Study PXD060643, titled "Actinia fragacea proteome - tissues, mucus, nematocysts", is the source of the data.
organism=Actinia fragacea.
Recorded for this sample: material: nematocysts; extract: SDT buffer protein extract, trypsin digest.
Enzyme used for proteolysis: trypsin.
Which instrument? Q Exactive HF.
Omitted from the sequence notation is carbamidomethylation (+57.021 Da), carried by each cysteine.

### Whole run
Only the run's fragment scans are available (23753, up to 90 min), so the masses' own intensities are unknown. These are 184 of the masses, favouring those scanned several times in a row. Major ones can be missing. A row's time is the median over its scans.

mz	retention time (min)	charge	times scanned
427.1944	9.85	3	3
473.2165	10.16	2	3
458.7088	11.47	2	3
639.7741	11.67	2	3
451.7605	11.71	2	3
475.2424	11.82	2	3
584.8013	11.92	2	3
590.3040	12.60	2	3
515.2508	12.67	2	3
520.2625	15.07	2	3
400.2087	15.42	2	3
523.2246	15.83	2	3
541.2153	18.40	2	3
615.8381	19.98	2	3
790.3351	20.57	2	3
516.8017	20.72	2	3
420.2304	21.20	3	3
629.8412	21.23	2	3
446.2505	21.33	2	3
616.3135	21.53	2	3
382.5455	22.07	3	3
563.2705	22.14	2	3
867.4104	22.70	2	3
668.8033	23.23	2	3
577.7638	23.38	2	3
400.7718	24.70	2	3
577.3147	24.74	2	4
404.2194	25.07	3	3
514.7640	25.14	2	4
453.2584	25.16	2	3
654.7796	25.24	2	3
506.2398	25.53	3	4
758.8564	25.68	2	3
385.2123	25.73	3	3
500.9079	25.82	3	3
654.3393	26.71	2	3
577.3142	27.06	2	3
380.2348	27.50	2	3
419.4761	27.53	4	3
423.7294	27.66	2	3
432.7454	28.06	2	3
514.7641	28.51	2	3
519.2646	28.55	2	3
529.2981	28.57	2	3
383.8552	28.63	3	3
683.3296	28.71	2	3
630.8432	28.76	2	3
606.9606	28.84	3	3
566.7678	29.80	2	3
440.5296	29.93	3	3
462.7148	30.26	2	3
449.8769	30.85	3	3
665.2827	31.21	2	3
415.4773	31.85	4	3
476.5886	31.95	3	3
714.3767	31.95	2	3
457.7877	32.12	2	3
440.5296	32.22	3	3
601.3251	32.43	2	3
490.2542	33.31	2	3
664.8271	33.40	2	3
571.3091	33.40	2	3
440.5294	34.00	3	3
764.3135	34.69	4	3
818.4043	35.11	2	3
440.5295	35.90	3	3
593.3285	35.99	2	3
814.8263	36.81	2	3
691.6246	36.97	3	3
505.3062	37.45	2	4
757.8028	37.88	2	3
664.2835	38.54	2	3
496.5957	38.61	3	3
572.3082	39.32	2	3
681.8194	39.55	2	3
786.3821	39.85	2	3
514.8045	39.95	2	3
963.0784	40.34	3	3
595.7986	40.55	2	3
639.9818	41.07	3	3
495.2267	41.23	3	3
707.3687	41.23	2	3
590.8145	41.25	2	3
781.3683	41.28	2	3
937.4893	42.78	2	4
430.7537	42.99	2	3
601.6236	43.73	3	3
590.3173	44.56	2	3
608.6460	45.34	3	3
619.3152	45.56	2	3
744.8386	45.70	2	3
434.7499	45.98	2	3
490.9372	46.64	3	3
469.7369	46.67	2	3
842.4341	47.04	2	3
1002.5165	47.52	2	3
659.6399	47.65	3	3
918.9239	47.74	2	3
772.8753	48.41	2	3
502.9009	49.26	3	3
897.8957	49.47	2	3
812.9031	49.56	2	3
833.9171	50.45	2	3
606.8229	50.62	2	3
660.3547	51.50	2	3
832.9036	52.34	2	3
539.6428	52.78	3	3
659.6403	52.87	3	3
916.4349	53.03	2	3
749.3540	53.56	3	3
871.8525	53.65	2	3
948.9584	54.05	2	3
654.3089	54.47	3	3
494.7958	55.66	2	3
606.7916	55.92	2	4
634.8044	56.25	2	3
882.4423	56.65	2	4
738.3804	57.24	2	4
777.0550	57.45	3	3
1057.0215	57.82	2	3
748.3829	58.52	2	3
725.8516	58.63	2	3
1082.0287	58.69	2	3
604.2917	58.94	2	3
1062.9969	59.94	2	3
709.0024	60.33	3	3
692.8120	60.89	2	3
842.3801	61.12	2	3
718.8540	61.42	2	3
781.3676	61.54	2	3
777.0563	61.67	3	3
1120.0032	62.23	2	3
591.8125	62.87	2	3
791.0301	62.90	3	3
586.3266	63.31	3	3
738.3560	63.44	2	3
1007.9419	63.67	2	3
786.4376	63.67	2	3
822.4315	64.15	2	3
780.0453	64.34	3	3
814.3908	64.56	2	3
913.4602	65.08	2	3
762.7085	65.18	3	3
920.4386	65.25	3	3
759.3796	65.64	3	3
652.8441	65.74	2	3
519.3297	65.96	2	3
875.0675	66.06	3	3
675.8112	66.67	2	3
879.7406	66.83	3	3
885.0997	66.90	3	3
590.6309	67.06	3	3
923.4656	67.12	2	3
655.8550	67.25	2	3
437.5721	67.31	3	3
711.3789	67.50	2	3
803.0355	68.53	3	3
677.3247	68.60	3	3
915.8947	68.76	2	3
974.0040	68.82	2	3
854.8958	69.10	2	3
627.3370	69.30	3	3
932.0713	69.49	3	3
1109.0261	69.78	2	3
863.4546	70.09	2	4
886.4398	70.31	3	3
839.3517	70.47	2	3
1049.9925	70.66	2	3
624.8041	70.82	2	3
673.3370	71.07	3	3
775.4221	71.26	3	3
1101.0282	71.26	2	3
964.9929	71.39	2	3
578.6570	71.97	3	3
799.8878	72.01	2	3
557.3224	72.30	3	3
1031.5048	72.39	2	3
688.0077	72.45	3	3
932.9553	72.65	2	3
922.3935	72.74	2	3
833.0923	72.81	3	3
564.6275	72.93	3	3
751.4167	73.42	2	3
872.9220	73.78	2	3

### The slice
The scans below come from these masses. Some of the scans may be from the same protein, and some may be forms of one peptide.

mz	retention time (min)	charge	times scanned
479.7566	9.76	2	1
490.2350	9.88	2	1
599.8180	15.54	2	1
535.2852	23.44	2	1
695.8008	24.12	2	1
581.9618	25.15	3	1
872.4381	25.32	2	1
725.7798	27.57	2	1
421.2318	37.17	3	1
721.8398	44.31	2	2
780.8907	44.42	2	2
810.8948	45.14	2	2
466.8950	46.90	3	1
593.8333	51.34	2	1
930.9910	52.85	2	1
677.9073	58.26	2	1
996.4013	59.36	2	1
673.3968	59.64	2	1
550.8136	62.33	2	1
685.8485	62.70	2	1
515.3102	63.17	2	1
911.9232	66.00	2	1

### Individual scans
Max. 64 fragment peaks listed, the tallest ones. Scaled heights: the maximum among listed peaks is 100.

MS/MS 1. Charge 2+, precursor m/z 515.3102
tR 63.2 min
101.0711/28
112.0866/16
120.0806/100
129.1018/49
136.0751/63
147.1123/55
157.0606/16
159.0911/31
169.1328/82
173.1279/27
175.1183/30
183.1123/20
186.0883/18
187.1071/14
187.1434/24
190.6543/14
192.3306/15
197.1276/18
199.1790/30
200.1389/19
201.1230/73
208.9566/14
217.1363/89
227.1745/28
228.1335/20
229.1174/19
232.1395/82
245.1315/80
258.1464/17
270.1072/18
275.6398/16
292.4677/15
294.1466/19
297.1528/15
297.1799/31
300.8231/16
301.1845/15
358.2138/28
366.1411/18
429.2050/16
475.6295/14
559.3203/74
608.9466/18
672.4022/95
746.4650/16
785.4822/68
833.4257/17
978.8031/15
Peptide call: LMILLVDGR 0.95
Protein: Uncharacterized protein LOC116307005 (LOC116307005, A0A6P8J4T9, Actinia tenebrosa)
Assignments: [(175.1183, "y1"), (232.1395, "y2"), (559.3203, "y5"), (672.4022, "y6"), (785.4822, "y7"), (245.1315, "b2"), (358.2138, "b3"), (429.2050, "y4-NH3"), (217.1363, "a2"), (112.0866, "imm. R-NH3")]

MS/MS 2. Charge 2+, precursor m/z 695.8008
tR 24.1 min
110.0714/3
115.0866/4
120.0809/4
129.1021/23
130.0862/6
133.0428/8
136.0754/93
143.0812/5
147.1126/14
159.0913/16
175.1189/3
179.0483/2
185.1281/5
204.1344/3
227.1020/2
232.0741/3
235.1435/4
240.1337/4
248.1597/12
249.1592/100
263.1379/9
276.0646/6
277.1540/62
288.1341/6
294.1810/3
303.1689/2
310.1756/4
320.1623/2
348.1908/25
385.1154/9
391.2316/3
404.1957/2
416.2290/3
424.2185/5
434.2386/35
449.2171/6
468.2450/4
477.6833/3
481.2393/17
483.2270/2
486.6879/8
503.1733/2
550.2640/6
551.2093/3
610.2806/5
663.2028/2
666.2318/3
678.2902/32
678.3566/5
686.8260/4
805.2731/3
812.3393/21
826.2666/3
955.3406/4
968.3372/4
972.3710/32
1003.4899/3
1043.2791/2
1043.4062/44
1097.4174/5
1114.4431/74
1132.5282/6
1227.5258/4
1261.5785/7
Peptide call: YLAACDSEGNYK 0.99
Protein: Uncharacterized protein LOC116307005 (LOC116307005, A0A6P8J4T9, Actinia tenebrosa)
Assignments: [(147.1126, "y1"), (310.1756, "y2"), (424.2185, "y3"), (481.2393, "y4"), (610.2806, "y5"), (812.3393, "y7"), (972.3710, "y8"), (486.6879, "y8++"), (1043.4062, "y9"), (1114.4431, "y10"), (1227.5258, "y11"), (277.1540, "b2"), (348.1908, "b3"), (129.1021, "y1-H2O"), (130.0862, "y1-NH3"), (955.3406, "y8-NH3"), (477.6833, "y8-H2O++"), (1097.4174, "y10-NH3"), (249.1592, "a2"), (115.0866, "int(AA-CO)"), (143.0812, "int(AA)"), (185.1281, "int(LA)"), (232.0741, "int(AC)"), (276.0646, "int(CD)"), (133.0428, "imm. C(cam)"), (136.0754, "imm. Y")]

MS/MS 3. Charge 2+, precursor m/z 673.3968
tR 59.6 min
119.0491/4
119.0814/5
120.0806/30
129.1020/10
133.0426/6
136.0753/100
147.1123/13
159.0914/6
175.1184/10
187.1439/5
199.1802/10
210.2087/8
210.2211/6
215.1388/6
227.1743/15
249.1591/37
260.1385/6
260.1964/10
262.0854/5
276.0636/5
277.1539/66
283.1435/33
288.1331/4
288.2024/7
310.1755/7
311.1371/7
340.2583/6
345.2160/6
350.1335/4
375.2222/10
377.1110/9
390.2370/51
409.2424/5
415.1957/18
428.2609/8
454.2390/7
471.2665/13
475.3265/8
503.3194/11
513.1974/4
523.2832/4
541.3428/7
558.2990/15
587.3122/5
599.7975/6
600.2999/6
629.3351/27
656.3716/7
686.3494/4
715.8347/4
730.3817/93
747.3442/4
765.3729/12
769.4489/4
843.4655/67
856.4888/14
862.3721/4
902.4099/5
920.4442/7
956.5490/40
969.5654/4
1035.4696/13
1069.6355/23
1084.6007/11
Peptide call: YLLLITASPQAR 0.99
Protein: Uncharacterized protein LOC116307005 (LOC116307005, A0A6P8J4T9, Actinia tenebrosa)
Assignments: [(175.1184, "y1"), (471.2665, "y4"), (558.2990, "y5"), (629.3351, "y6"), (730.3817, "y7"), (843.4655, "y8"), (956.5490, "y9"), (1069.6355, "y10"), (277.1539, "b2"), (390.2370, "b3"), (503.3194, "b4"), (454.2390, "y4-NH3"), (249.1591, "a2"), (475.3265, "a4"), (187.1439, "int(IT-CO)"), (199.1802, "int(LL-CO)"), (215.1388, "int(IT)"), (227.1743, "int(LL)"), (340.2583, "int(LLL)"), (136.0753, "imm. Y")]
Probable second peptide in the scan: TCDLSLDIPGVR, charge 2, m/z 673.34; its peaks: b2 262.0854, b3 377.1110, y4 428.2609, y5 541.3428, y6 656.3716, y7 769.4489, y8 856.4888, y9 969.5654, y10 1084.6007

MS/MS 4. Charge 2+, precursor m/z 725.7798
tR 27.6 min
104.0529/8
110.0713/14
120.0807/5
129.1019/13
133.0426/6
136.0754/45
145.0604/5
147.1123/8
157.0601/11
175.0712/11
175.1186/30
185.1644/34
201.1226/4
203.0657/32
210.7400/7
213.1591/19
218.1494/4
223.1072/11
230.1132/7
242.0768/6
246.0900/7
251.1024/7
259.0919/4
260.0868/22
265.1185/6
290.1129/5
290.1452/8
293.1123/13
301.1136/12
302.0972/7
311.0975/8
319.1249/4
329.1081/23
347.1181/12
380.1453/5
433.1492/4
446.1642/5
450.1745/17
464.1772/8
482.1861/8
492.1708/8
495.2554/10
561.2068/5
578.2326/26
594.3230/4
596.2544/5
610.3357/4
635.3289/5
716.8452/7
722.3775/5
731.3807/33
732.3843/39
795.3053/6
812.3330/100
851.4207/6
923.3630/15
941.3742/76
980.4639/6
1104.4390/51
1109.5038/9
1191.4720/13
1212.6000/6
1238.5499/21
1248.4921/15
Peptide call: SDGSYESFQCDR 0.99
Protein: Uncharacterized protein LOC116307005 (LOC116307005, A0A6P8J4T9, Actinia tenebrosa)
Assignments: [(175.1186, "y1"), (290.1452, "y2"), (450.1745, "y3"), (578.2326, "y4"), (812.3330, "y6"), (941.3742, "y7"), (1104.4390, "y8"), (1191.4720, "y9"), (1248.4921, "y10"), (203.0657, "b2"), (260.0868, "b3"), (347.1181, "b4"), (433.1492, "y3-NH3"), (561.2068, "y4-NH3"), (795.3053, "y6-NH3"), (923.3630, "y7-H2O"), (242.0768, "b3-H2O"), (329.1081, "b4-H2O"), (492.1708, "b5-H2O"), (175.0712, "a2"), (319.1249, "a4"), (145.0604, "int(GS)"), (223.1072, "int(SY-CO)"), (251.1024, "int(SY)"), (265.1185, "int(YE-CO)"), (293.1123, "int(YE)"), (380.1453, "int(SYE)"), (120.0807, "imm. F"), (133.0426, "imm. C(cam)"), (136.0754, "imm. Y")]
Probable second peptide in the scan: IVEEEEQVNYAK, charge 2, m/z 725.86; its peaks: y1 147.1123, b2 213.1591, y2 218.1494, y4 495.2554, y5 594.3230, y6 722.3775, y7 851.4207, y8 980.4639, y9 1109.5038, y10 1238.5499

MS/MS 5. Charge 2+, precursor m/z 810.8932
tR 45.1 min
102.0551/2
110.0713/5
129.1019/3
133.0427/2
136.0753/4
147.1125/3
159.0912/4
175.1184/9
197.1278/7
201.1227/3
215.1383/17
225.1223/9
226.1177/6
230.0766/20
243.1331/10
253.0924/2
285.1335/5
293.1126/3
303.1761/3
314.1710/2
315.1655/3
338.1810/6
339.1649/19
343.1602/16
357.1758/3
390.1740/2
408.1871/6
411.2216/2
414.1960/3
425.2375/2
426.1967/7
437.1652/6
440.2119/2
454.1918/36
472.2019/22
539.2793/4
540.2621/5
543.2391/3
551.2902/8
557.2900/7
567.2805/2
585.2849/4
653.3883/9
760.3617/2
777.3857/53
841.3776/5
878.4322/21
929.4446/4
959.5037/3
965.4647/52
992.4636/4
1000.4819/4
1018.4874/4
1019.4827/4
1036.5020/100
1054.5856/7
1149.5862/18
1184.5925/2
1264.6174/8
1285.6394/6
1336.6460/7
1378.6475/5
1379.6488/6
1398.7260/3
Peptide call: ELNDIASTPENVYR 0.99
Protein: Uncharacterized protein LOC116307005 (LOC116307005, A0A6P8J4T9, Actinia tenebrosa)
Assignments: [(175.1184, "y1"), (338.1810, "y2"), (551.2902, "y4"), (777.3857, "y6"), (878.4322, "y7"), (965.4647, "y8"), (1036.5020, "y9"), (1149.5862, "y10"), (1264.6174, "y11"), (1378.6475, "y12"), (243.1331, "b2"), (357.1758, "b3"), (472.2019, "b4"), (585.2849, "b5"), (760.3617, "y6-NH3"), (1018.4874, "y9-H2O"), (1019.4827, "y9-NH3"), (225.1223, "b2-H2O"), (339.1649, "b3-H2O"), (454.1918, "b4-H2O"), (567.2805, "b5-H2O"), (102.0551, "a1"), (215.1383, "a2"), (557.2900, "a5"), (230.0766, "int(ND)"), (343.1602, "int(LND)"), (414.1960, "int(NDIA)"), (440.2119, "int(PENV)"), (136.0753, "imm. Y"), (1379.6488, "y12 iso1")]

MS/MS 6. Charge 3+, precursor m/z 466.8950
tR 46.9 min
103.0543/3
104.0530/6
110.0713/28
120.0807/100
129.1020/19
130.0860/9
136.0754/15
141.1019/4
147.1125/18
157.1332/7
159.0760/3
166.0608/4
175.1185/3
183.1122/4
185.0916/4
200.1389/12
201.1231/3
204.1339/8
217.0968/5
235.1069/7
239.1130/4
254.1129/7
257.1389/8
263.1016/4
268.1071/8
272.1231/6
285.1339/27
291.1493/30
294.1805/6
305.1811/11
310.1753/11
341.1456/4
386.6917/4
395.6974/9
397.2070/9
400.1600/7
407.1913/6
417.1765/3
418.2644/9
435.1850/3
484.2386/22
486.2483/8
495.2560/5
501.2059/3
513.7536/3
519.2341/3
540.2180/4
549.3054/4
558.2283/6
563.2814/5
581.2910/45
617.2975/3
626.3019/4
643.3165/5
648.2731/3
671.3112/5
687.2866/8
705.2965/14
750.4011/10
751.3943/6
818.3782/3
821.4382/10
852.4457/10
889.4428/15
Peptide call: FDFHTGIPSSYK 0.99
Protein: Uncharacterized protein LOC116307005 (LOC116307005, A0A6P8J4T9, Actinia tenebrosa)
Assignments: [(147.1125, "y1"), (310.1753, "y2"), (397.2070, "y3"), (484.2386, "y4"), (581.2910, "y5"), (291.1493, "y5++"), (751.3943, "y7"), (852.4457, "y8"), (495.2560, "y9++"), (626.3019, "y11++"), (263.1016, "b2"), (648.2731, "b5"), (705.2965, "b6"), (818.3782, "b7"), (129.1020, "y1-H2O"), (130.0860, "y1-NH3"), (563.2814, "y5-H2O"), (486.2483, "y9-H2O++"), (617.2975, "y11-H2O++"), (687.2866, "b6-H2O"), (235.1069, "a2"), (159.0760, "int(TG)"), (185.0916, "int(PS)"), (239.1130, "int(HT)"), (254.1129, "int(PSS-H2O)"), (257.1389, "int(FH-CO)"), (272.1231, "int(PSS)"), (285.1339, "int(FH)"), (400.1600, "int(DFH)"), (435.1850, "int(PSSY)"), (501.2059, "int(DFHT)"), (110.0713, "imm. H"), (120.0807, "imm. F"), (136.0754, "imm. Y")]

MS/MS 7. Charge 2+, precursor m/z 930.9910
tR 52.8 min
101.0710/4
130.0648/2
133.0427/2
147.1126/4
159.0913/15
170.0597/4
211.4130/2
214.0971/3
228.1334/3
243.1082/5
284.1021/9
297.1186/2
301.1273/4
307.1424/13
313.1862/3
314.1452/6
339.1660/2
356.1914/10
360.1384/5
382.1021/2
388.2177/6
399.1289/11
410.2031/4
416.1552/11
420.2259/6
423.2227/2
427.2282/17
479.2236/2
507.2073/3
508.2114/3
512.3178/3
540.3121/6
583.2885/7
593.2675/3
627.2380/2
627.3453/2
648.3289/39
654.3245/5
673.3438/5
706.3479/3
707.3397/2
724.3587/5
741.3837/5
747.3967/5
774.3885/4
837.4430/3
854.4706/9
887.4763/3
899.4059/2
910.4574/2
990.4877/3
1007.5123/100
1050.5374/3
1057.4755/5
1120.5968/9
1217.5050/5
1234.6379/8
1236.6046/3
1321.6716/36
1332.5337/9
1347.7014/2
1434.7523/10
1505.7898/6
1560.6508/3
Peptide call: LNQAISNIPYVPTSSTR 0.99
Protein: Uncharacterized protein LOC116307005 (LOC116307005, A0A6P8J4T9, Actinia tenebrosa)
Assignments: [(648.3289, "y6"), (747.3967, "y7"), (910.4574, "y8"), (1007.5123, "y9"), (1120.5968, "y10"), (1234.6379, "y11"), (1321.6716, "y12"), (1434.7523, "y13"), (1505.7898, "y14"), (228.1334, "b2"), (356.1914, "b3"), (427.2282, "b4"), (540.3121, "b5"), (627.3453, "b6"), (741.3837, "b7"), (854.4706, "b8"), (990.4877, "y9-NH3"), (339.1660, "b3-NH3"), (410.2031, "b4-NH3"), (724.3587, "b7-NH3"), (837.4430, "b8-NH3"), (512.3178, "a5"), (243.1082, "int(NQ)"), (313.1862, "int(QAI)"), (314.1452, "int(NQA)"), (101.0710, "imm. Q")]
Probable second peptide in the scan: GYTACADAYLTPCIQR, charge 2, m/z 930.42; its peaks: y5 673.3438, y6 774.3885, y7 887.4763, y8 1050.5374, y10 1236.6046

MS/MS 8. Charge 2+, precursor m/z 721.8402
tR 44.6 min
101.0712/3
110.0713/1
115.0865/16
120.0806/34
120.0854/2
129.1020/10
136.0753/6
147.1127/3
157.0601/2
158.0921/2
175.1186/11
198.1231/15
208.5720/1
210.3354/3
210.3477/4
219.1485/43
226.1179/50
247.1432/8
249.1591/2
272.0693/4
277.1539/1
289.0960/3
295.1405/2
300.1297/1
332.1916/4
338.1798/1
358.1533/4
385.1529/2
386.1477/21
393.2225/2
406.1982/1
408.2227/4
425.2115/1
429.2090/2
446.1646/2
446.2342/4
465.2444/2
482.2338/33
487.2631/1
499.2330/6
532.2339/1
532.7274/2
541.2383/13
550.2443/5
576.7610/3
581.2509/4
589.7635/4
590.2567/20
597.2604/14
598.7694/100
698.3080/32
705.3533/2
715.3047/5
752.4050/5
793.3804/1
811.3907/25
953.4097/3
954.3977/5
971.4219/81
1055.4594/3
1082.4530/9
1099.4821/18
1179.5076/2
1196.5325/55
Peptide call: FVPQCLTDGSYR 0.99
Protein: Uncharacterized protein LOC116307005 (LOC116307005, A0A6P8J4T9, Actinia tenebrosa)
Assignments: [(175.1186, "y1"), (338.1798, "y2"), (425.2115, "y3"), (482.2338, "y4"), (597.2604, "y5"), (698.3080, "y6"), (811.3907, "y7"), (406.1982, "y7++"), (971.4219, "y8"), (1099.4821, "y9"), (550.2443, "y9++"), (1196.5325, "y10"), (598.7694, "y10++"), (247.1432, "b2"), (158.0921, "y1-NH3"), (793.3804, "y7-H2O"), (953.4097, "y8-H2O"), (954.3977, "y8-NH3"), (1082.4530, "y9-NH3"), (541.2383, "y9-H2O++"), (1179.5076, "y10-NH3"), (589.7635, "y10-H2O++"), (590.2567, "y10-NH3++"), (219.1485, "a2"), (198.1231, "int(PQ-CO)"), (226.1179, "int(PQ)"), (289.0960, "int(QC)"), (386.1477, "int(PQC)"), (499.2330, "int(PQCL)"), (715.3047, "int(PQCLTD)"), (101.0712, "imm. Q"), (120.0806, "imm. F"), (136.0753, "imm. Y")]

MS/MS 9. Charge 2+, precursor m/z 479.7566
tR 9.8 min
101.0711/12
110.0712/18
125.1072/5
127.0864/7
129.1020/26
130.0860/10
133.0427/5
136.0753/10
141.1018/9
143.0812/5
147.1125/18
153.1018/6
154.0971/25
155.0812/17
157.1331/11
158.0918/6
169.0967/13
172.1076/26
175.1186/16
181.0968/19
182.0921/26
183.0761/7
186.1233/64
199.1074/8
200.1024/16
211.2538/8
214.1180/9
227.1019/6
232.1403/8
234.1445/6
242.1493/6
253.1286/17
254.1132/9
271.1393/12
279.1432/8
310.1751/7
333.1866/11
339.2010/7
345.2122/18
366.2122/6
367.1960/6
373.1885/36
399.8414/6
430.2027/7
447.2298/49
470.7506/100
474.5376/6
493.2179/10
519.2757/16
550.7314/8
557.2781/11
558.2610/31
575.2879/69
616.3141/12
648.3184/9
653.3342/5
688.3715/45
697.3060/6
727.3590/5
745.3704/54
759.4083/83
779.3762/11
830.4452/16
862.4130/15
Peptide call: QAALQNTGR 0.99
Protein: Uncharacterized protein LOC116307005 (LOC116307005, A0A6P8J4T9, Actinia tenebrosa)
Assignments: [(175.1186, "y1"), (232.1403, "y2"), (333.1866, "y3"), (447.2298, "y4"), (575.2879, "y5"), (688.3715, "y6"), (759.4083, "y7"), (830.4452, "y8"), (200.1024, "b2"), (271.1393, "b3"), (158.0918, "y1-NH3"), (430.2027, "y4-NH3"), (557.2781, "y5-H2O"), (558.2610, "y5-NH3"), (279.1432, "y5-H2O++"), (182.0921, "b2-H2O"), (183.0761, "b2-NH3"), (253.1286, "b3-H2O"), (254.1132, "b3-NH3"), (366.2122, "b4-H2O"), (367.1960, "b4-NH3"), (101.0711, "a1"), (172.1076, "a2"), (470.7506, "parent-H2O++"), (143.0812, "int(AA)"), (242.1493, "int(LQ)")]

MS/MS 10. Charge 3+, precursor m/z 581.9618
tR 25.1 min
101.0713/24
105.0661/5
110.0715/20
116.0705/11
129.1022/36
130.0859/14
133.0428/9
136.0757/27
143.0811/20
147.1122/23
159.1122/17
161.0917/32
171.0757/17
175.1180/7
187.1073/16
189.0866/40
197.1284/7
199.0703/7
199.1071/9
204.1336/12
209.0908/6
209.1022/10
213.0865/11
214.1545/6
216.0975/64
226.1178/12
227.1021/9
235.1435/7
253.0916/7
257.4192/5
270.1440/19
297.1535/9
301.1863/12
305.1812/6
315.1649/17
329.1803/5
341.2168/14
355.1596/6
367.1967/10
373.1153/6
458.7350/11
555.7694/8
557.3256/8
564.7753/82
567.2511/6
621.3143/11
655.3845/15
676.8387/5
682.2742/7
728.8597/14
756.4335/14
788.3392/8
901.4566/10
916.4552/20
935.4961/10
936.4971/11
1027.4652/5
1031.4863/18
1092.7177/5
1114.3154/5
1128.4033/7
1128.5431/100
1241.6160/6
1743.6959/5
Peptide call: TSVSQIPDCTGTRPPK 0.99
Protein: Uncharacterized protein LOC116307005 (LOC116307005, A0A6P8J4T9, Actinia tenebrosa)
Assignments: [(147.1122, "y1"), (341.2168, "y3"), (655.3845, "y6"), (756.4335, "y7"), (916.4552, "y8"), (458.7350, "y8++"), (1031.4863, "y9"), (1128.5431, "y10"), (564.7753, "y10++"), (1241.6160, "y11"), (621.3143, "y11++"), (728.8597, "y13++"), (189.0866, "b2"), (129.1022, "y1-H2O"), (130.0859, "y1-NH3"), (555.7694, "y10-H2O++"), (676.8387, "y12-NH3++"), (171.0757, "b2-H2O"), (270.1440, "b3-H2O"), (161.0917, "a2"), (159.1122, "int(SV-CO)"), (187.1073, "int(SV)"), (213.0865, "int(PD)"), (216.0975, "int(SQ)"), (297.1535, "int(VSQ-H2O)"), (315.1649, "int(VSQ)"), (329.1803, "int(SQI)"), (373.1153, "int(PDC)"), (101.0713, "imm. Q"), (133.0428, "imm. C(cam)")]

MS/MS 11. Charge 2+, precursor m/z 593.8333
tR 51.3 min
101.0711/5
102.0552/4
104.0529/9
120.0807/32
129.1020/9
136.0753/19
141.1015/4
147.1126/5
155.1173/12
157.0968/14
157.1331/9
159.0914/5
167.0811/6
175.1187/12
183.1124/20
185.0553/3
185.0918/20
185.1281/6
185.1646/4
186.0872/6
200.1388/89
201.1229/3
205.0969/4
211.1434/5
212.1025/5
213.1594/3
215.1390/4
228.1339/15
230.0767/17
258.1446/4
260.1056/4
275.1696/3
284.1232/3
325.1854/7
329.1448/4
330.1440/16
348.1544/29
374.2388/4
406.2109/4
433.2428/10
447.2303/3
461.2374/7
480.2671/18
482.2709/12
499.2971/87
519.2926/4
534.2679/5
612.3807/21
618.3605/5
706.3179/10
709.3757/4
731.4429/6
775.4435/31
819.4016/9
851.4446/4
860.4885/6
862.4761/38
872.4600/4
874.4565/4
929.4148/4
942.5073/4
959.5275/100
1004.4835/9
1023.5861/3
Peptide call: NLPSYIPLNR 0.95
Protein: Uncharacterized protein LOC116307005 (LOC116307005, A0A6P8J4T9, Actinia tenebrosa)
Assignments: [(175.1187, "y1"), (499.2971, "y4"), (612.3807, "y5"), (775.4435, "y6"), (862.4761, "y7"), (959.5275, "y8"), (480.2671, "y8++"), (228.1339, "b2"), (325.1854, "b3"), (482.2709, "y4-NH3"), (942.5073, "y8-NH3"), (200.1388, "a2"), (157.0968, "int(PS-CO)"), (167.0811, "int(PS-H2O)"), (185.0918, "int(PS)"), (211.1434, "int(LP)"), (330.1440, "int(PSY-H2O)"), (348.1544, "int(PSY)"), (461.2374, "int(LPSY)"), (136.0753, "imm. Y")]

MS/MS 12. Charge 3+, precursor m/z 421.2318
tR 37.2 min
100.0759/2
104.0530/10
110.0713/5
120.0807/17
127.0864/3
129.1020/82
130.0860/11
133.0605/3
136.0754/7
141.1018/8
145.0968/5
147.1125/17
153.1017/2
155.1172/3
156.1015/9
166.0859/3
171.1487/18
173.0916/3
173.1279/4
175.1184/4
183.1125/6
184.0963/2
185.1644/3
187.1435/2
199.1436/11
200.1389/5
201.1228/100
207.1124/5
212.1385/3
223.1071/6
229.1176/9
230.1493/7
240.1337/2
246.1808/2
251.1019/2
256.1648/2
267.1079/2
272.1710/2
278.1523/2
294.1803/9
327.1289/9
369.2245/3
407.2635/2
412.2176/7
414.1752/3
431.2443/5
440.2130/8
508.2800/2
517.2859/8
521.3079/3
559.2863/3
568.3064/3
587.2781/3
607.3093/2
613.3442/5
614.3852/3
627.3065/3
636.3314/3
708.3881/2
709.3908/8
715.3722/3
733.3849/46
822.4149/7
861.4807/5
Peptide call: unidentified

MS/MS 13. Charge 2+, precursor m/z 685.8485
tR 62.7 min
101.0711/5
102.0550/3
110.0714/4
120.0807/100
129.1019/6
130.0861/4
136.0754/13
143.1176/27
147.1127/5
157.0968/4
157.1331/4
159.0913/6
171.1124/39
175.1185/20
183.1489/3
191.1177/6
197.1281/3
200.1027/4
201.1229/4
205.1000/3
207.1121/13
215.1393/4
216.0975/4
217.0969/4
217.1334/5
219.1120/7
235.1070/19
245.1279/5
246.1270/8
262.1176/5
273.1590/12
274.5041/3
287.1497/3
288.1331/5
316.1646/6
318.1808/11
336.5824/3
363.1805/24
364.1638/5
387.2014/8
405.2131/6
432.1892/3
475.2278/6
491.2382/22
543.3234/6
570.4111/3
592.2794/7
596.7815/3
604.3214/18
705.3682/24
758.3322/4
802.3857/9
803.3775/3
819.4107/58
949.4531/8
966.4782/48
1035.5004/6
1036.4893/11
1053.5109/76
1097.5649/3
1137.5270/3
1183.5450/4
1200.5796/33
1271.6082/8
Peptide call: VAFSFNTLQGMR 0.99
Protein: Uncharacterized protein LOC116307005 (LOC116307005, A0A6P8J4T9, Actinia tenebrosa)
Assignments: [(175.1185, "y1"), (363.1805, "y3"), (491.2382, "y4"), (604.3214, "y5"), (705.3682, "y6"), (819.4107, "y7"), (966.4782, "y8"), (1053.5109, "y9"), (1200.5796, "y10"), (1271.6082, "y11"), (171.1124, "b2"), (318.1808, "b3"), (405.2131, "b4"), (802.3857, "y7-NH3"), (949.4531, "y8-NH3"), (475.2278, "y8-NH3++"), (1035.5004, "y9-H2O"), (1036.4893, "y9-NH3"), (1183.5450, "y10-NH3"), (592.2794, "y10-NH3++"), (387.2014, "b4-H2O"), (143.1176, "a2"), (191.1177, "int(AF-CO)"), (197.1281, "int(TL-H2O)"), (207.1121, "int(FS-CO)"), (215.1393, "int(TL)"), (216.0975, "int(NT)"), (217.0969, "int(FS-H2O)"), (219.1120, "int(AF)"), (235.1070, "int(FS)"), (262.1176, "int(FN)"), (101.0711, "imm. Q"), (120.0807, "imm. F")]

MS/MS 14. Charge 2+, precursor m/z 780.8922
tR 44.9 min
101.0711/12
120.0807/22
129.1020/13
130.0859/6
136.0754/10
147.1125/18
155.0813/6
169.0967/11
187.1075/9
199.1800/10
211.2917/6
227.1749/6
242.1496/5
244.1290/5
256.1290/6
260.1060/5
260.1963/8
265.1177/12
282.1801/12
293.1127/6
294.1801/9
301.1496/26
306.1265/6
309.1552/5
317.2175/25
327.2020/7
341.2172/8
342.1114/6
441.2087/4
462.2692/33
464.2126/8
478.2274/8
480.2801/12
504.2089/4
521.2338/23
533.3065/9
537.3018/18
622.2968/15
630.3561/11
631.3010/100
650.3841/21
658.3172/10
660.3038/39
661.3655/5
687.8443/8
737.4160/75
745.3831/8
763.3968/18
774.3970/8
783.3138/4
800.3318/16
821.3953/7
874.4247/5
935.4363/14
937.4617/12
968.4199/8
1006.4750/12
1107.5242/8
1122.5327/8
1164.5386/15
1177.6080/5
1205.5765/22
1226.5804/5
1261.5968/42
Peptide call: VSLPGTANCQAPAFK 0.99
Protein: Uncharacterized protein LOC116307005 (LOC116307005, A0A6P8J4T9, Actinia tenebrosa)
Assignments: [(147.1125, "y1"), (294.1801, "y2"), (462.2692, "y4"), (533.3065, "y5"), (661.3655, "y6"), (821.3953, "y7"), (935.4363, "y8"), (1006.4750, "y9"), (1107.5242, "y10"), (1164.5386, "y11"), (1261.5968, "y12"), (631.3010, "y12++"), (687.8443, "y13++"), (187.1075, "b2"), (129.1020, "y1-H2O"), (130.0859, "y1-NH3"), (622.2968, "y12-H2O++"), (169.0967, "b2-H2O"), (282.1801, "b3-H2O"), (537.3018, "b6-H2O"), (155.0813, "int(PG)"), (256.1290, "int(PGT)"), (441.2087, "int(PGTAN)"), (101.0711, "imm. Q"), (120.0807, "imm. F")]

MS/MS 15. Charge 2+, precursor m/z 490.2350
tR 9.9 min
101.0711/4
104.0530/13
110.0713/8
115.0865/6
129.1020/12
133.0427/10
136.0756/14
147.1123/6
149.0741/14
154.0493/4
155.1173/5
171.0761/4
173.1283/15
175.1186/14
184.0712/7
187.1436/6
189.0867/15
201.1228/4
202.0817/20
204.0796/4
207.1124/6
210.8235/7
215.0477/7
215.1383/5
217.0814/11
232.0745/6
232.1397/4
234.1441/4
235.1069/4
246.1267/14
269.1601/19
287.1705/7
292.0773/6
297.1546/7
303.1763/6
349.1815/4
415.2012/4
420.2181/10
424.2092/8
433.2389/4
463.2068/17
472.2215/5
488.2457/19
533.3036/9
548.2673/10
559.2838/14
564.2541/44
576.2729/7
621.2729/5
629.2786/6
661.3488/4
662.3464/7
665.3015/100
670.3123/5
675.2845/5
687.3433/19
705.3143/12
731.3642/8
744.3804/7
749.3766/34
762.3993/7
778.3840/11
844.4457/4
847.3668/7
Peptide call: GGSLTTCQR 0.99
Protein: Uncharacterized protein LOC116307005 (LOC116307005, A0A6P8J4T9, Actinia tenebrosa)
Assignments: [(175.1186, "y1"), (303.1763, "y2"), (463.2068, "y3"), (564.2541, "y4"), (665.3015, "y5"), (778.3840, "y6"), (202.0817, "b3"), (424.2092, "y7-H2O++"), (184.0712, "b3-H2O"), (297.1546, "b4-H2O"), (101.0711, "imm. Q"), (133.0427, "imm. C(cam)")]
Probable second peptide in the scan: MCQAPSER, charge 2, m/z 489.71; its peaks: b2 292.0773, y4 488.2457, y5 559.2838, y6 687.3433, y7 847.3668

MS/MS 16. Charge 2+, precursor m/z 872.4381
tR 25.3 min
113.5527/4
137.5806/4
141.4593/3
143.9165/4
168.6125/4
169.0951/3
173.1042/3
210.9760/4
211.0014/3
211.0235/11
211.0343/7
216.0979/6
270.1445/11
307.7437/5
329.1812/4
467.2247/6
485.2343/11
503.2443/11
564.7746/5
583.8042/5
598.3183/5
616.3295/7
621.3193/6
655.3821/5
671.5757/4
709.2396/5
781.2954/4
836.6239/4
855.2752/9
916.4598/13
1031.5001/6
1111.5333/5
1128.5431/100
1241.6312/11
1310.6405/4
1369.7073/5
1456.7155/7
The same neutral mass as scan 10, at another charge and at about the same time. Recurring here: scan 10's y6, y8, y9, y10, y10++, y11 and y11++.
Peptide call: TSVSQIPDCTGTRPPK 0.90
Protein: Uncharacterized protein LOC116307005 (LOC116307005, A0A6P8J4T9, Actinia tenebrosa)
Assignments: [(655.3821, "y6"), (916.4598, "y8"), (1031.5001, "y9"), (1128.5431, "y10"), (564.7746, "y10++"), (1241.6312, "y11"), (621.3193, "y11++"), (1369.7073, "y12"), (1456.7155, "y13"), (503.2443, "b5"), (616.3295, "b6"), (1111.5333, "y10-NH3"), (270.1445, "b3-H2O"), (485.2343, "b5-H2O"), (598.3183, "b6-H2O"), (216.0979, "int(SQ)"), (329.1812, "int(SQI)")]

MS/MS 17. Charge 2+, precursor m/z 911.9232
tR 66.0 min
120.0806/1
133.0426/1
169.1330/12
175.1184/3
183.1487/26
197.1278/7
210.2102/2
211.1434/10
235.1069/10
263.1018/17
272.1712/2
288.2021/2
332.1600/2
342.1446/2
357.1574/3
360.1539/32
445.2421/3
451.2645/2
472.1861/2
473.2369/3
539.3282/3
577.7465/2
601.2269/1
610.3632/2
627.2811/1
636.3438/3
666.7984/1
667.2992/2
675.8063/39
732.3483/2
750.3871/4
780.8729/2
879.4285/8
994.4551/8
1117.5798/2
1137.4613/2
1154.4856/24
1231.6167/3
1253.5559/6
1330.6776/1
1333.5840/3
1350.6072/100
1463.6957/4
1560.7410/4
Peptide call: DFPIPVCDENGQYLR 0.99
Protein: Uncharacterized protein LOC116307005 (LOC116307005, A0A6P8J4T9, Actinia tenebrosa)
Assignments: [(175.1184, "y1"), (288.2021, "y2"), (451.2645, "y3"), (636.3438, "y5"), (750.3871, "y6"), (879.4285, "y7"), (994.4551, "y8"), (1154.4856, "y9"), (577.7465, "y9++"), (1253.5559, "y10"), (627.2811, "y10++"), (1350.6072, "y11"), (675.8063, "y11++"), (1463.6957, "y12"), (732.3483, "y12++"), (1560.7410, "y13"), (780.8729, "y13++"), (263.1018, "b2"), (360.1539, "b3"), (473.2369, "b4"), (1137.4613, "y9-NH3"), (1333.5840, "y11-NH3"), (666.7984, "y11-H2O++"), (667.2992, "y11-NH3++"), (342.1446, "b3-H2O"), (235.1069, "a2"), (332.1600, "a3"), (445.2421, "a4"), (169.1330, "int(PV-CO)"), (183.1487, "int(PI-CO)"), (197.1278, "int(PV)"), (211.1434, "int(PI)"), (357.1574, "int(PVC)"), (472.1861, "int(PVCD)"), (601.2269, "int(PVCDE)"), (120.0806, "imm. F"), (133.0426, "imm. C(cam)")]

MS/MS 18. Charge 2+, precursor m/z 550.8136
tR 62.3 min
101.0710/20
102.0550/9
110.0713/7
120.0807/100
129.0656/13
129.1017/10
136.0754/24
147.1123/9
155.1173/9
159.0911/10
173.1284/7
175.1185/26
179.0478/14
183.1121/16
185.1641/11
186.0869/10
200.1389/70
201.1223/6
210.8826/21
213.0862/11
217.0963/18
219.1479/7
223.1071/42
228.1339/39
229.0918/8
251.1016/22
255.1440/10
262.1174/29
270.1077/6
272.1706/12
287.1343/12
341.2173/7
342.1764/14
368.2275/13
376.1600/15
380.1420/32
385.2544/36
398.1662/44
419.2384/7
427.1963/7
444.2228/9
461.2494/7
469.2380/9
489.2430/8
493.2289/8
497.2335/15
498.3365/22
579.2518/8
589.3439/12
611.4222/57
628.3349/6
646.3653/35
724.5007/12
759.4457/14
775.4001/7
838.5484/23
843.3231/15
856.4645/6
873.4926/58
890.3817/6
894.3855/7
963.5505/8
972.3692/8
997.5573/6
Peptide call: NINLGGFIPR 0.99
Protein: Uncharacterized protein LOC116307005 (LOC116307005, A0A6P8J4T9, Actinia tenebrosa)
Assignments: [(175.1185, "y1"), (272.1706, "y2"), (385.2544, "y3"), (589.3439, "y5"), (646.3653, "y6"), (759.4457, "y7"), (873.4926, "y8"), (228.1339, "b2"), (342.1764, "b3"), (255.1440, "y2-NH3"), (368.2275, "y3-NH3"), (856.4645, "y8-NH3"), (200.1389, "a2"), (341.2173, "int(INL)"), (120.0807, "imm. F")]
Probable second peptide in the scan: FNNILIPLR, charge 2, m/z 550.33; its peaks: b2 262.1174, b3 376.1600, b4 489.2430, y4 498.3365, y5 611.4222, y6 724.5007, y7 838.5484

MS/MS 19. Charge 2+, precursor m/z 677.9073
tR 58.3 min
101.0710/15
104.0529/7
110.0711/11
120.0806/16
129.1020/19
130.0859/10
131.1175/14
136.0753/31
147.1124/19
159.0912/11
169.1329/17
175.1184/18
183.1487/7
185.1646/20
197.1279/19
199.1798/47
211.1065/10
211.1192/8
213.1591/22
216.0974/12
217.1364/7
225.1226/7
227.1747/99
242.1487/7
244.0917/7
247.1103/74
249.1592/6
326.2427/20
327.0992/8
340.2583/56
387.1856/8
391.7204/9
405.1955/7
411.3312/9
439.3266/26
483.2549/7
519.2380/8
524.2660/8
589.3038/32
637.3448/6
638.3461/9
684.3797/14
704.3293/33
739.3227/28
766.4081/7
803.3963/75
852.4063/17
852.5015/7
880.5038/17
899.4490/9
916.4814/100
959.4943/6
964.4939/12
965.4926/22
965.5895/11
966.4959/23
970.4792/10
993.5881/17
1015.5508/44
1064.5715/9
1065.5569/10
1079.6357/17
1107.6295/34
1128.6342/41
Peptide call: ILLVIVDNAQTR 0.99
Protein: Uncharacterized protein LOC116307005 (LOC116307005, A0A6P8J4T9, Actinia tenebrosa)
Assignments: [(175.1184, "y1"), (589.3038, "y5"), (704.3293, "y6"), (803.3963, "y7"), (916.4814, "y8"), (1015.5508, "y9"), (1128.6342, "y10"), (227.1747, "b2"), (340.2583, "b3"), (439.3266, "b4"), (1079.6357, "b10"), (899.4490, "y8-NH3"), (199.1798, "a2"), (411.3312, "a4"), (185.1646, "int(LV-CO)"), (213.1591, "int(LV)"), (326.2427, "int(LLV)"), (101.0710, "imm. Q")]
Probable second peptide in the scan: IMAHAIQQAVLLGYNEEK, charge 3, m/z 676.69; its peaks: y1 147.1124, y3 405.1955, y4 519.2380, b5 524.2660, b6 637.3448, y6 739.3227, y7 852.4063, b9 964.4939, y8 965.4926

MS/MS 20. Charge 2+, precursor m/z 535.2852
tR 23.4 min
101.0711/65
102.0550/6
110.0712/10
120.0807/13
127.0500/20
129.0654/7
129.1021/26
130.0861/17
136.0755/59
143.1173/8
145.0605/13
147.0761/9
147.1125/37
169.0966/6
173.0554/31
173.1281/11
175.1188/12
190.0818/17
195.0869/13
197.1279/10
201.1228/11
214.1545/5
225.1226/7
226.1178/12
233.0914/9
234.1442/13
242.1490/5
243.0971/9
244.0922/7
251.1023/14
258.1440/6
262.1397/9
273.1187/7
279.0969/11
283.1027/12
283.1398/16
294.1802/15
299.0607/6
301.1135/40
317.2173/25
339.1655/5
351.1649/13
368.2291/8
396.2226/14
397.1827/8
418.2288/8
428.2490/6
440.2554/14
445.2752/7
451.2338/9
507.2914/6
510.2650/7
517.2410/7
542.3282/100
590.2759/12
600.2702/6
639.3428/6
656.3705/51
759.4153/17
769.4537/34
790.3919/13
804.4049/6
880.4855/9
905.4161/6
Peptide call: GDQLNPQGIK 0.99
Protein: Uncharacterized protein LOC116307005 (LOC116307005, A0A6P8J4T9, Actinia tenebrosa)
Assignments: [(147.1125, "y1"), (317.2173, "y3"), (445.2752, "y4"), (542.3282, "y5"), (656.3705, "y6"), (769.4537, "y7"), (173.0554, "b2"), (301.1135, "b3"), (129.1021, "y1-H2O"), (130.0861, "y1-NH3"), (428.2490, "y4-NH3"), (639.3428, "y6-NH3"), (880.4855, "y8-NH3"), (283.1027, "b3-H2O"), (145.0605, "a2"), (273.1187, "a3"), (283.1398, "int(PQG)"), (396.2226, "int(PQGI)"), (397.1827, "int(NPQG)"), (101.0711, "imm. Q")]

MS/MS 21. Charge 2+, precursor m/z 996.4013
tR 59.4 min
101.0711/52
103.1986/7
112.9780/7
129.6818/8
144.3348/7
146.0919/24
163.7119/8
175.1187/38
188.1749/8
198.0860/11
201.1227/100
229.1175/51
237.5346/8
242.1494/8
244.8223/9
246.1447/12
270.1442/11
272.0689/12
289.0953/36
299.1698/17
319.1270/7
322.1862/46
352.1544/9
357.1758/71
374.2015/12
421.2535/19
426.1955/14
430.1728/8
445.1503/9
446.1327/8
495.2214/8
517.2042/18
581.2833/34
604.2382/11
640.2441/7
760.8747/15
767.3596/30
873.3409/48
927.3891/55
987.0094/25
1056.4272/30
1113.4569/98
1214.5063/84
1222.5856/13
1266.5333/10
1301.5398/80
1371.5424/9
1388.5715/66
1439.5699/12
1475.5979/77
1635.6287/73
Peptide call: DIQCSSSTGECWCVFR 0.99
Protein: Uncharacterized protein LOC116307005 (LOC116307005, A0A6P8J4T9, Actinia tenebrosa)
Assignments: [(175.1187, "y1"), (322.1862, "y2"), (421.2535, "y3"), (581.2833, "y4"), (767.3596, "y5"), (927.3891, "y6"), (1056.4272, "y7"), (1113.4569, "y8"), (1214.5063, "y9"), (1301.5398, "y10"), (1388.5715, "y11"), (1475.5979, "y12"), (1635.6287, "y13"), (229.1175, "b2"), (357.1758, "b3"), (517.2042, "b4"), (604.2382, "b5"), (1371.5424, "y11-NH3"), (873.3409, "y14-H2O++"), (201.1227, "a2"), (242.1494, "int(IQ)"), (289.0953, "int(QC)"), (101.0711, "imm. Q")]

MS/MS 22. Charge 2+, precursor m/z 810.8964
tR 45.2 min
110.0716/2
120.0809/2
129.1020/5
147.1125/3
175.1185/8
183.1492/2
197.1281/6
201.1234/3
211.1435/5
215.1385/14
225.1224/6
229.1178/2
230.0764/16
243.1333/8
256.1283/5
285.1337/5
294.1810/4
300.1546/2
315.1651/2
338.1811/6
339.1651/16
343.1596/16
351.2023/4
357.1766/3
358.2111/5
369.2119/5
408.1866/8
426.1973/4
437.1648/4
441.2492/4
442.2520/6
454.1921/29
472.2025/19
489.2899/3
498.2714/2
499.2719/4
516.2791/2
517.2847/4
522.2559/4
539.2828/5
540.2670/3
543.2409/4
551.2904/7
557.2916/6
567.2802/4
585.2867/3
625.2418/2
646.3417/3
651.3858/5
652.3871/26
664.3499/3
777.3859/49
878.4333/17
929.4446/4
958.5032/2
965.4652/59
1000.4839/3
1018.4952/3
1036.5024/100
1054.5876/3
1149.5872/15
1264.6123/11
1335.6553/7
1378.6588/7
Same precursor as scan 5 and at about the same time. The peaks in common include scan 5's y4, y6, y7, y8, y9, y10, y11 and y12.
Peptide call: ELNDIASTPENVYR 0.99
Protein: Uncharacterized protein LOC116307005 (LOC116307005, A0A6P8J4T9, Actinia tenebrosa)
Assignments: [(175.1185, "y1"), (338.1811, "y2"), (551.2904, "y4"), (777.3859, "y6"), (878.4333, "y7"), (965.4652, "y8"), (1036.5024, "y9"), (1149.5872, "y10"), (1264.6123, "y11"), (1378.6588, "y12"), (243.1333, "b2"), (357.1766, "b3"), (472.2025, "b4"), (585.2867, "b5"), (1018.4952, "y9-H2O"), (225.1224, "b2-H2O"), (339.1651, "b3-H2O"), (454.1921, "b4-H2O"), (567.2802, "b5-H2O"), (215.1385, "a2"), (557.2916, "a5"), (201.1234, "int(DI-CO)"), (229.1178, "int(DI)"), (230.0764, "int(ND)"), (300.1546, "int(DIA)"), (343.1596, "int(LND)")]

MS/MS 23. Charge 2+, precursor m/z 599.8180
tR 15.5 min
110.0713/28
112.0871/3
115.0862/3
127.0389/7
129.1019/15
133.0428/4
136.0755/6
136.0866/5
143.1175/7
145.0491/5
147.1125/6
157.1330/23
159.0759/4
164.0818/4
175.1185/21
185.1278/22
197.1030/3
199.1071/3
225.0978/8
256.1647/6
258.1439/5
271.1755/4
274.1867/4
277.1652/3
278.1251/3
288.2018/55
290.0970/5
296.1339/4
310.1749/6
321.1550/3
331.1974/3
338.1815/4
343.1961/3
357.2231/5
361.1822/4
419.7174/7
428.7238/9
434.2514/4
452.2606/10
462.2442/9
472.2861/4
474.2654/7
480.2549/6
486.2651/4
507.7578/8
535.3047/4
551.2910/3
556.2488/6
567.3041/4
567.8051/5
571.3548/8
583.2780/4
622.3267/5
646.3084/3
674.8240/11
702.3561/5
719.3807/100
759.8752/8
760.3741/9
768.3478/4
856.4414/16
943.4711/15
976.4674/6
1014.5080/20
Peptide call: AIASHPANVYR 0.99
Protein: Uncharacterized protein LOC116307005 (LOC116307005, A0A6P8J4T9, Actinia tenebrosa)
Assignments: [(175.1185, "y1"), (338.1815, "y2"), (551.2910, "y4"), (622.3267, "y5"), (719.3807, "y6"), (856.4414, "y7"), (428.7238, "y7++"), (943.4711, "y8"), (1014.5080, "y9"), (507.7578, "y9++"), (185.1278, "b2"), (256.1647, "b3"), (343.1961, "b4"), (480.2549, "b5"), (321.1550, "y2-NH3"), (702.3561, "y6-NH3"), (462.2442, "b5-H2O"), (157.1330, "a2"), (452.2606, "a5"), (159.0759, "int(AS)"), (197.1030, "int(SH-CO)"), (225.0978, "int(SH)"), (278.1251, "int(ASH-H2O)"), (296.1339, "int(ASH)"), (110.0713, "imm. H"), (112.0871, "imm. R-NH3"), (136.0755, "imm. Y")]

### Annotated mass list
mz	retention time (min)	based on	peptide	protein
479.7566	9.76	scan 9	QAALQNTGR	Uncharacterized protein LOC116307005 (A0A6P8J4T9)
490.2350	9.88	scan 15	GGSLTTCQR	Uncharacterized protein LOC116307005 (A0A6P8J4T9)
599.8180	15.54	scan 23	AIASHPANVYR	Uncharacterized protein LOC116307005 (A0A6P8J4T9)
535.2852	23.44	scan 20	GDQLNPQGIK	Uncharacterized protein LOC116307005 (A0A6P8J4T9)
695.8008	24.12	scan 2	YLAACDSEGNYK	Uncharacterized protein LOC116307005 (A0A6P8J4T9)
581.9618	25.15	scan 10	TSVSQIPDCTGTRPPK	Uncharacterized protein LOC116307005 (A0A6P8J4T9)
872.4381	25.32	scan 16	TSVSQIPDCTGTRPPK	Uncharacterized protein LOC116307005 (A0A6P8J4T9)
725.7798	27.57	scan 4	SDGSYESFQCDR	Uncharacterized protein LOC116307005 (A0A6P8J4T9)
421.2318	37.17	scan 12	no label	-
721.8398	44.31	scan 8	FVPQCLTDGSYR	Uncharacterized protein LOC116307005 (A0A6P8J4T9)
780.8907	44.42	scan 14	VSLPGTANCQAPAFK	Uncharacterized protein LOC116307005 (A0A6P8J4T9)
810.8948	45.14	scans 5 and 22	ELNDIASTPENVYR	Uncharacterized protein LOC116307005 (A0A6P8J4T9)
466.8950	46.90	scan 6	FDFHTGIPSSYK	Uncharacterized protein LOC116307005 (A0A6P8J4T9)
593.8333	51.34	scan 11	NLPSYIPLNR	Uncharacterized protein LOC116307005 (A0A6P8J4T9)
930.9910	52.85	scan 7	LNQAISNIPYVPTSSTR	Uncharacterized protein LOC116307005 (A0A6P8J4T9)
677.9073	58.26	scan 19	ILLVIVDNAQTR	Uncharacterized protein LOC116307005 (A0A6P8J4T9)
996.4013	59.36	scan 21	DIQCSSSTGECWCVFR	Uncharacterized protein LOC116307005 (A0A6P8J4T9)
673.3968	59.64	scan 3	YLLLITASPQAR	Uncharacterized protein LOC116307005 (A0A6P8J4T9)
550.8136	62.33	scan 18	NINLGGFIPR	Uncharacterized protein LOC116307005 (A0A6P8J4T9)
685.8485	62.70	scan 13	VAFSFNTLQGMR	Uncharacterized protein LOC116307005 (A0A6P8J4T9)
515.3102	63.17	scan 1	LMILLVDGR	Uncharacterized protein LOC116307005 (A0A6P8J4T9)
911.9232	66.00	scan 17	DFPIPVCDENGQYLR	Uncharacterized protein LOC116307005 (A0A6P8J4T9)

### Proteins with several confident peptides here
- Scans 1, 2, 3, 4, 5, 6, 7, 8, 9, 10, 11, 13, 14, 15, 16, 17, 18, 19, 20, 21, 22 and 23: 20 peptides of Uncharacterized protein LOC116307005 (LOC116307005, A0A6P8J4T9, Actinia tenebrosa). These scans cover residues 4444-4458, 4522-4549, 4593-4604, 4638-4646, 4649-4657, 4695-4709, 4942-4952, 5047-5058, 5061-5077, 5116-5125, 5244-5255, 5302-5313, 5449-5458, 5498-5509, 5543-5556, 5695-5703, 5867-5876, 6016-6027 and 6182-6197 of its 7743 residues.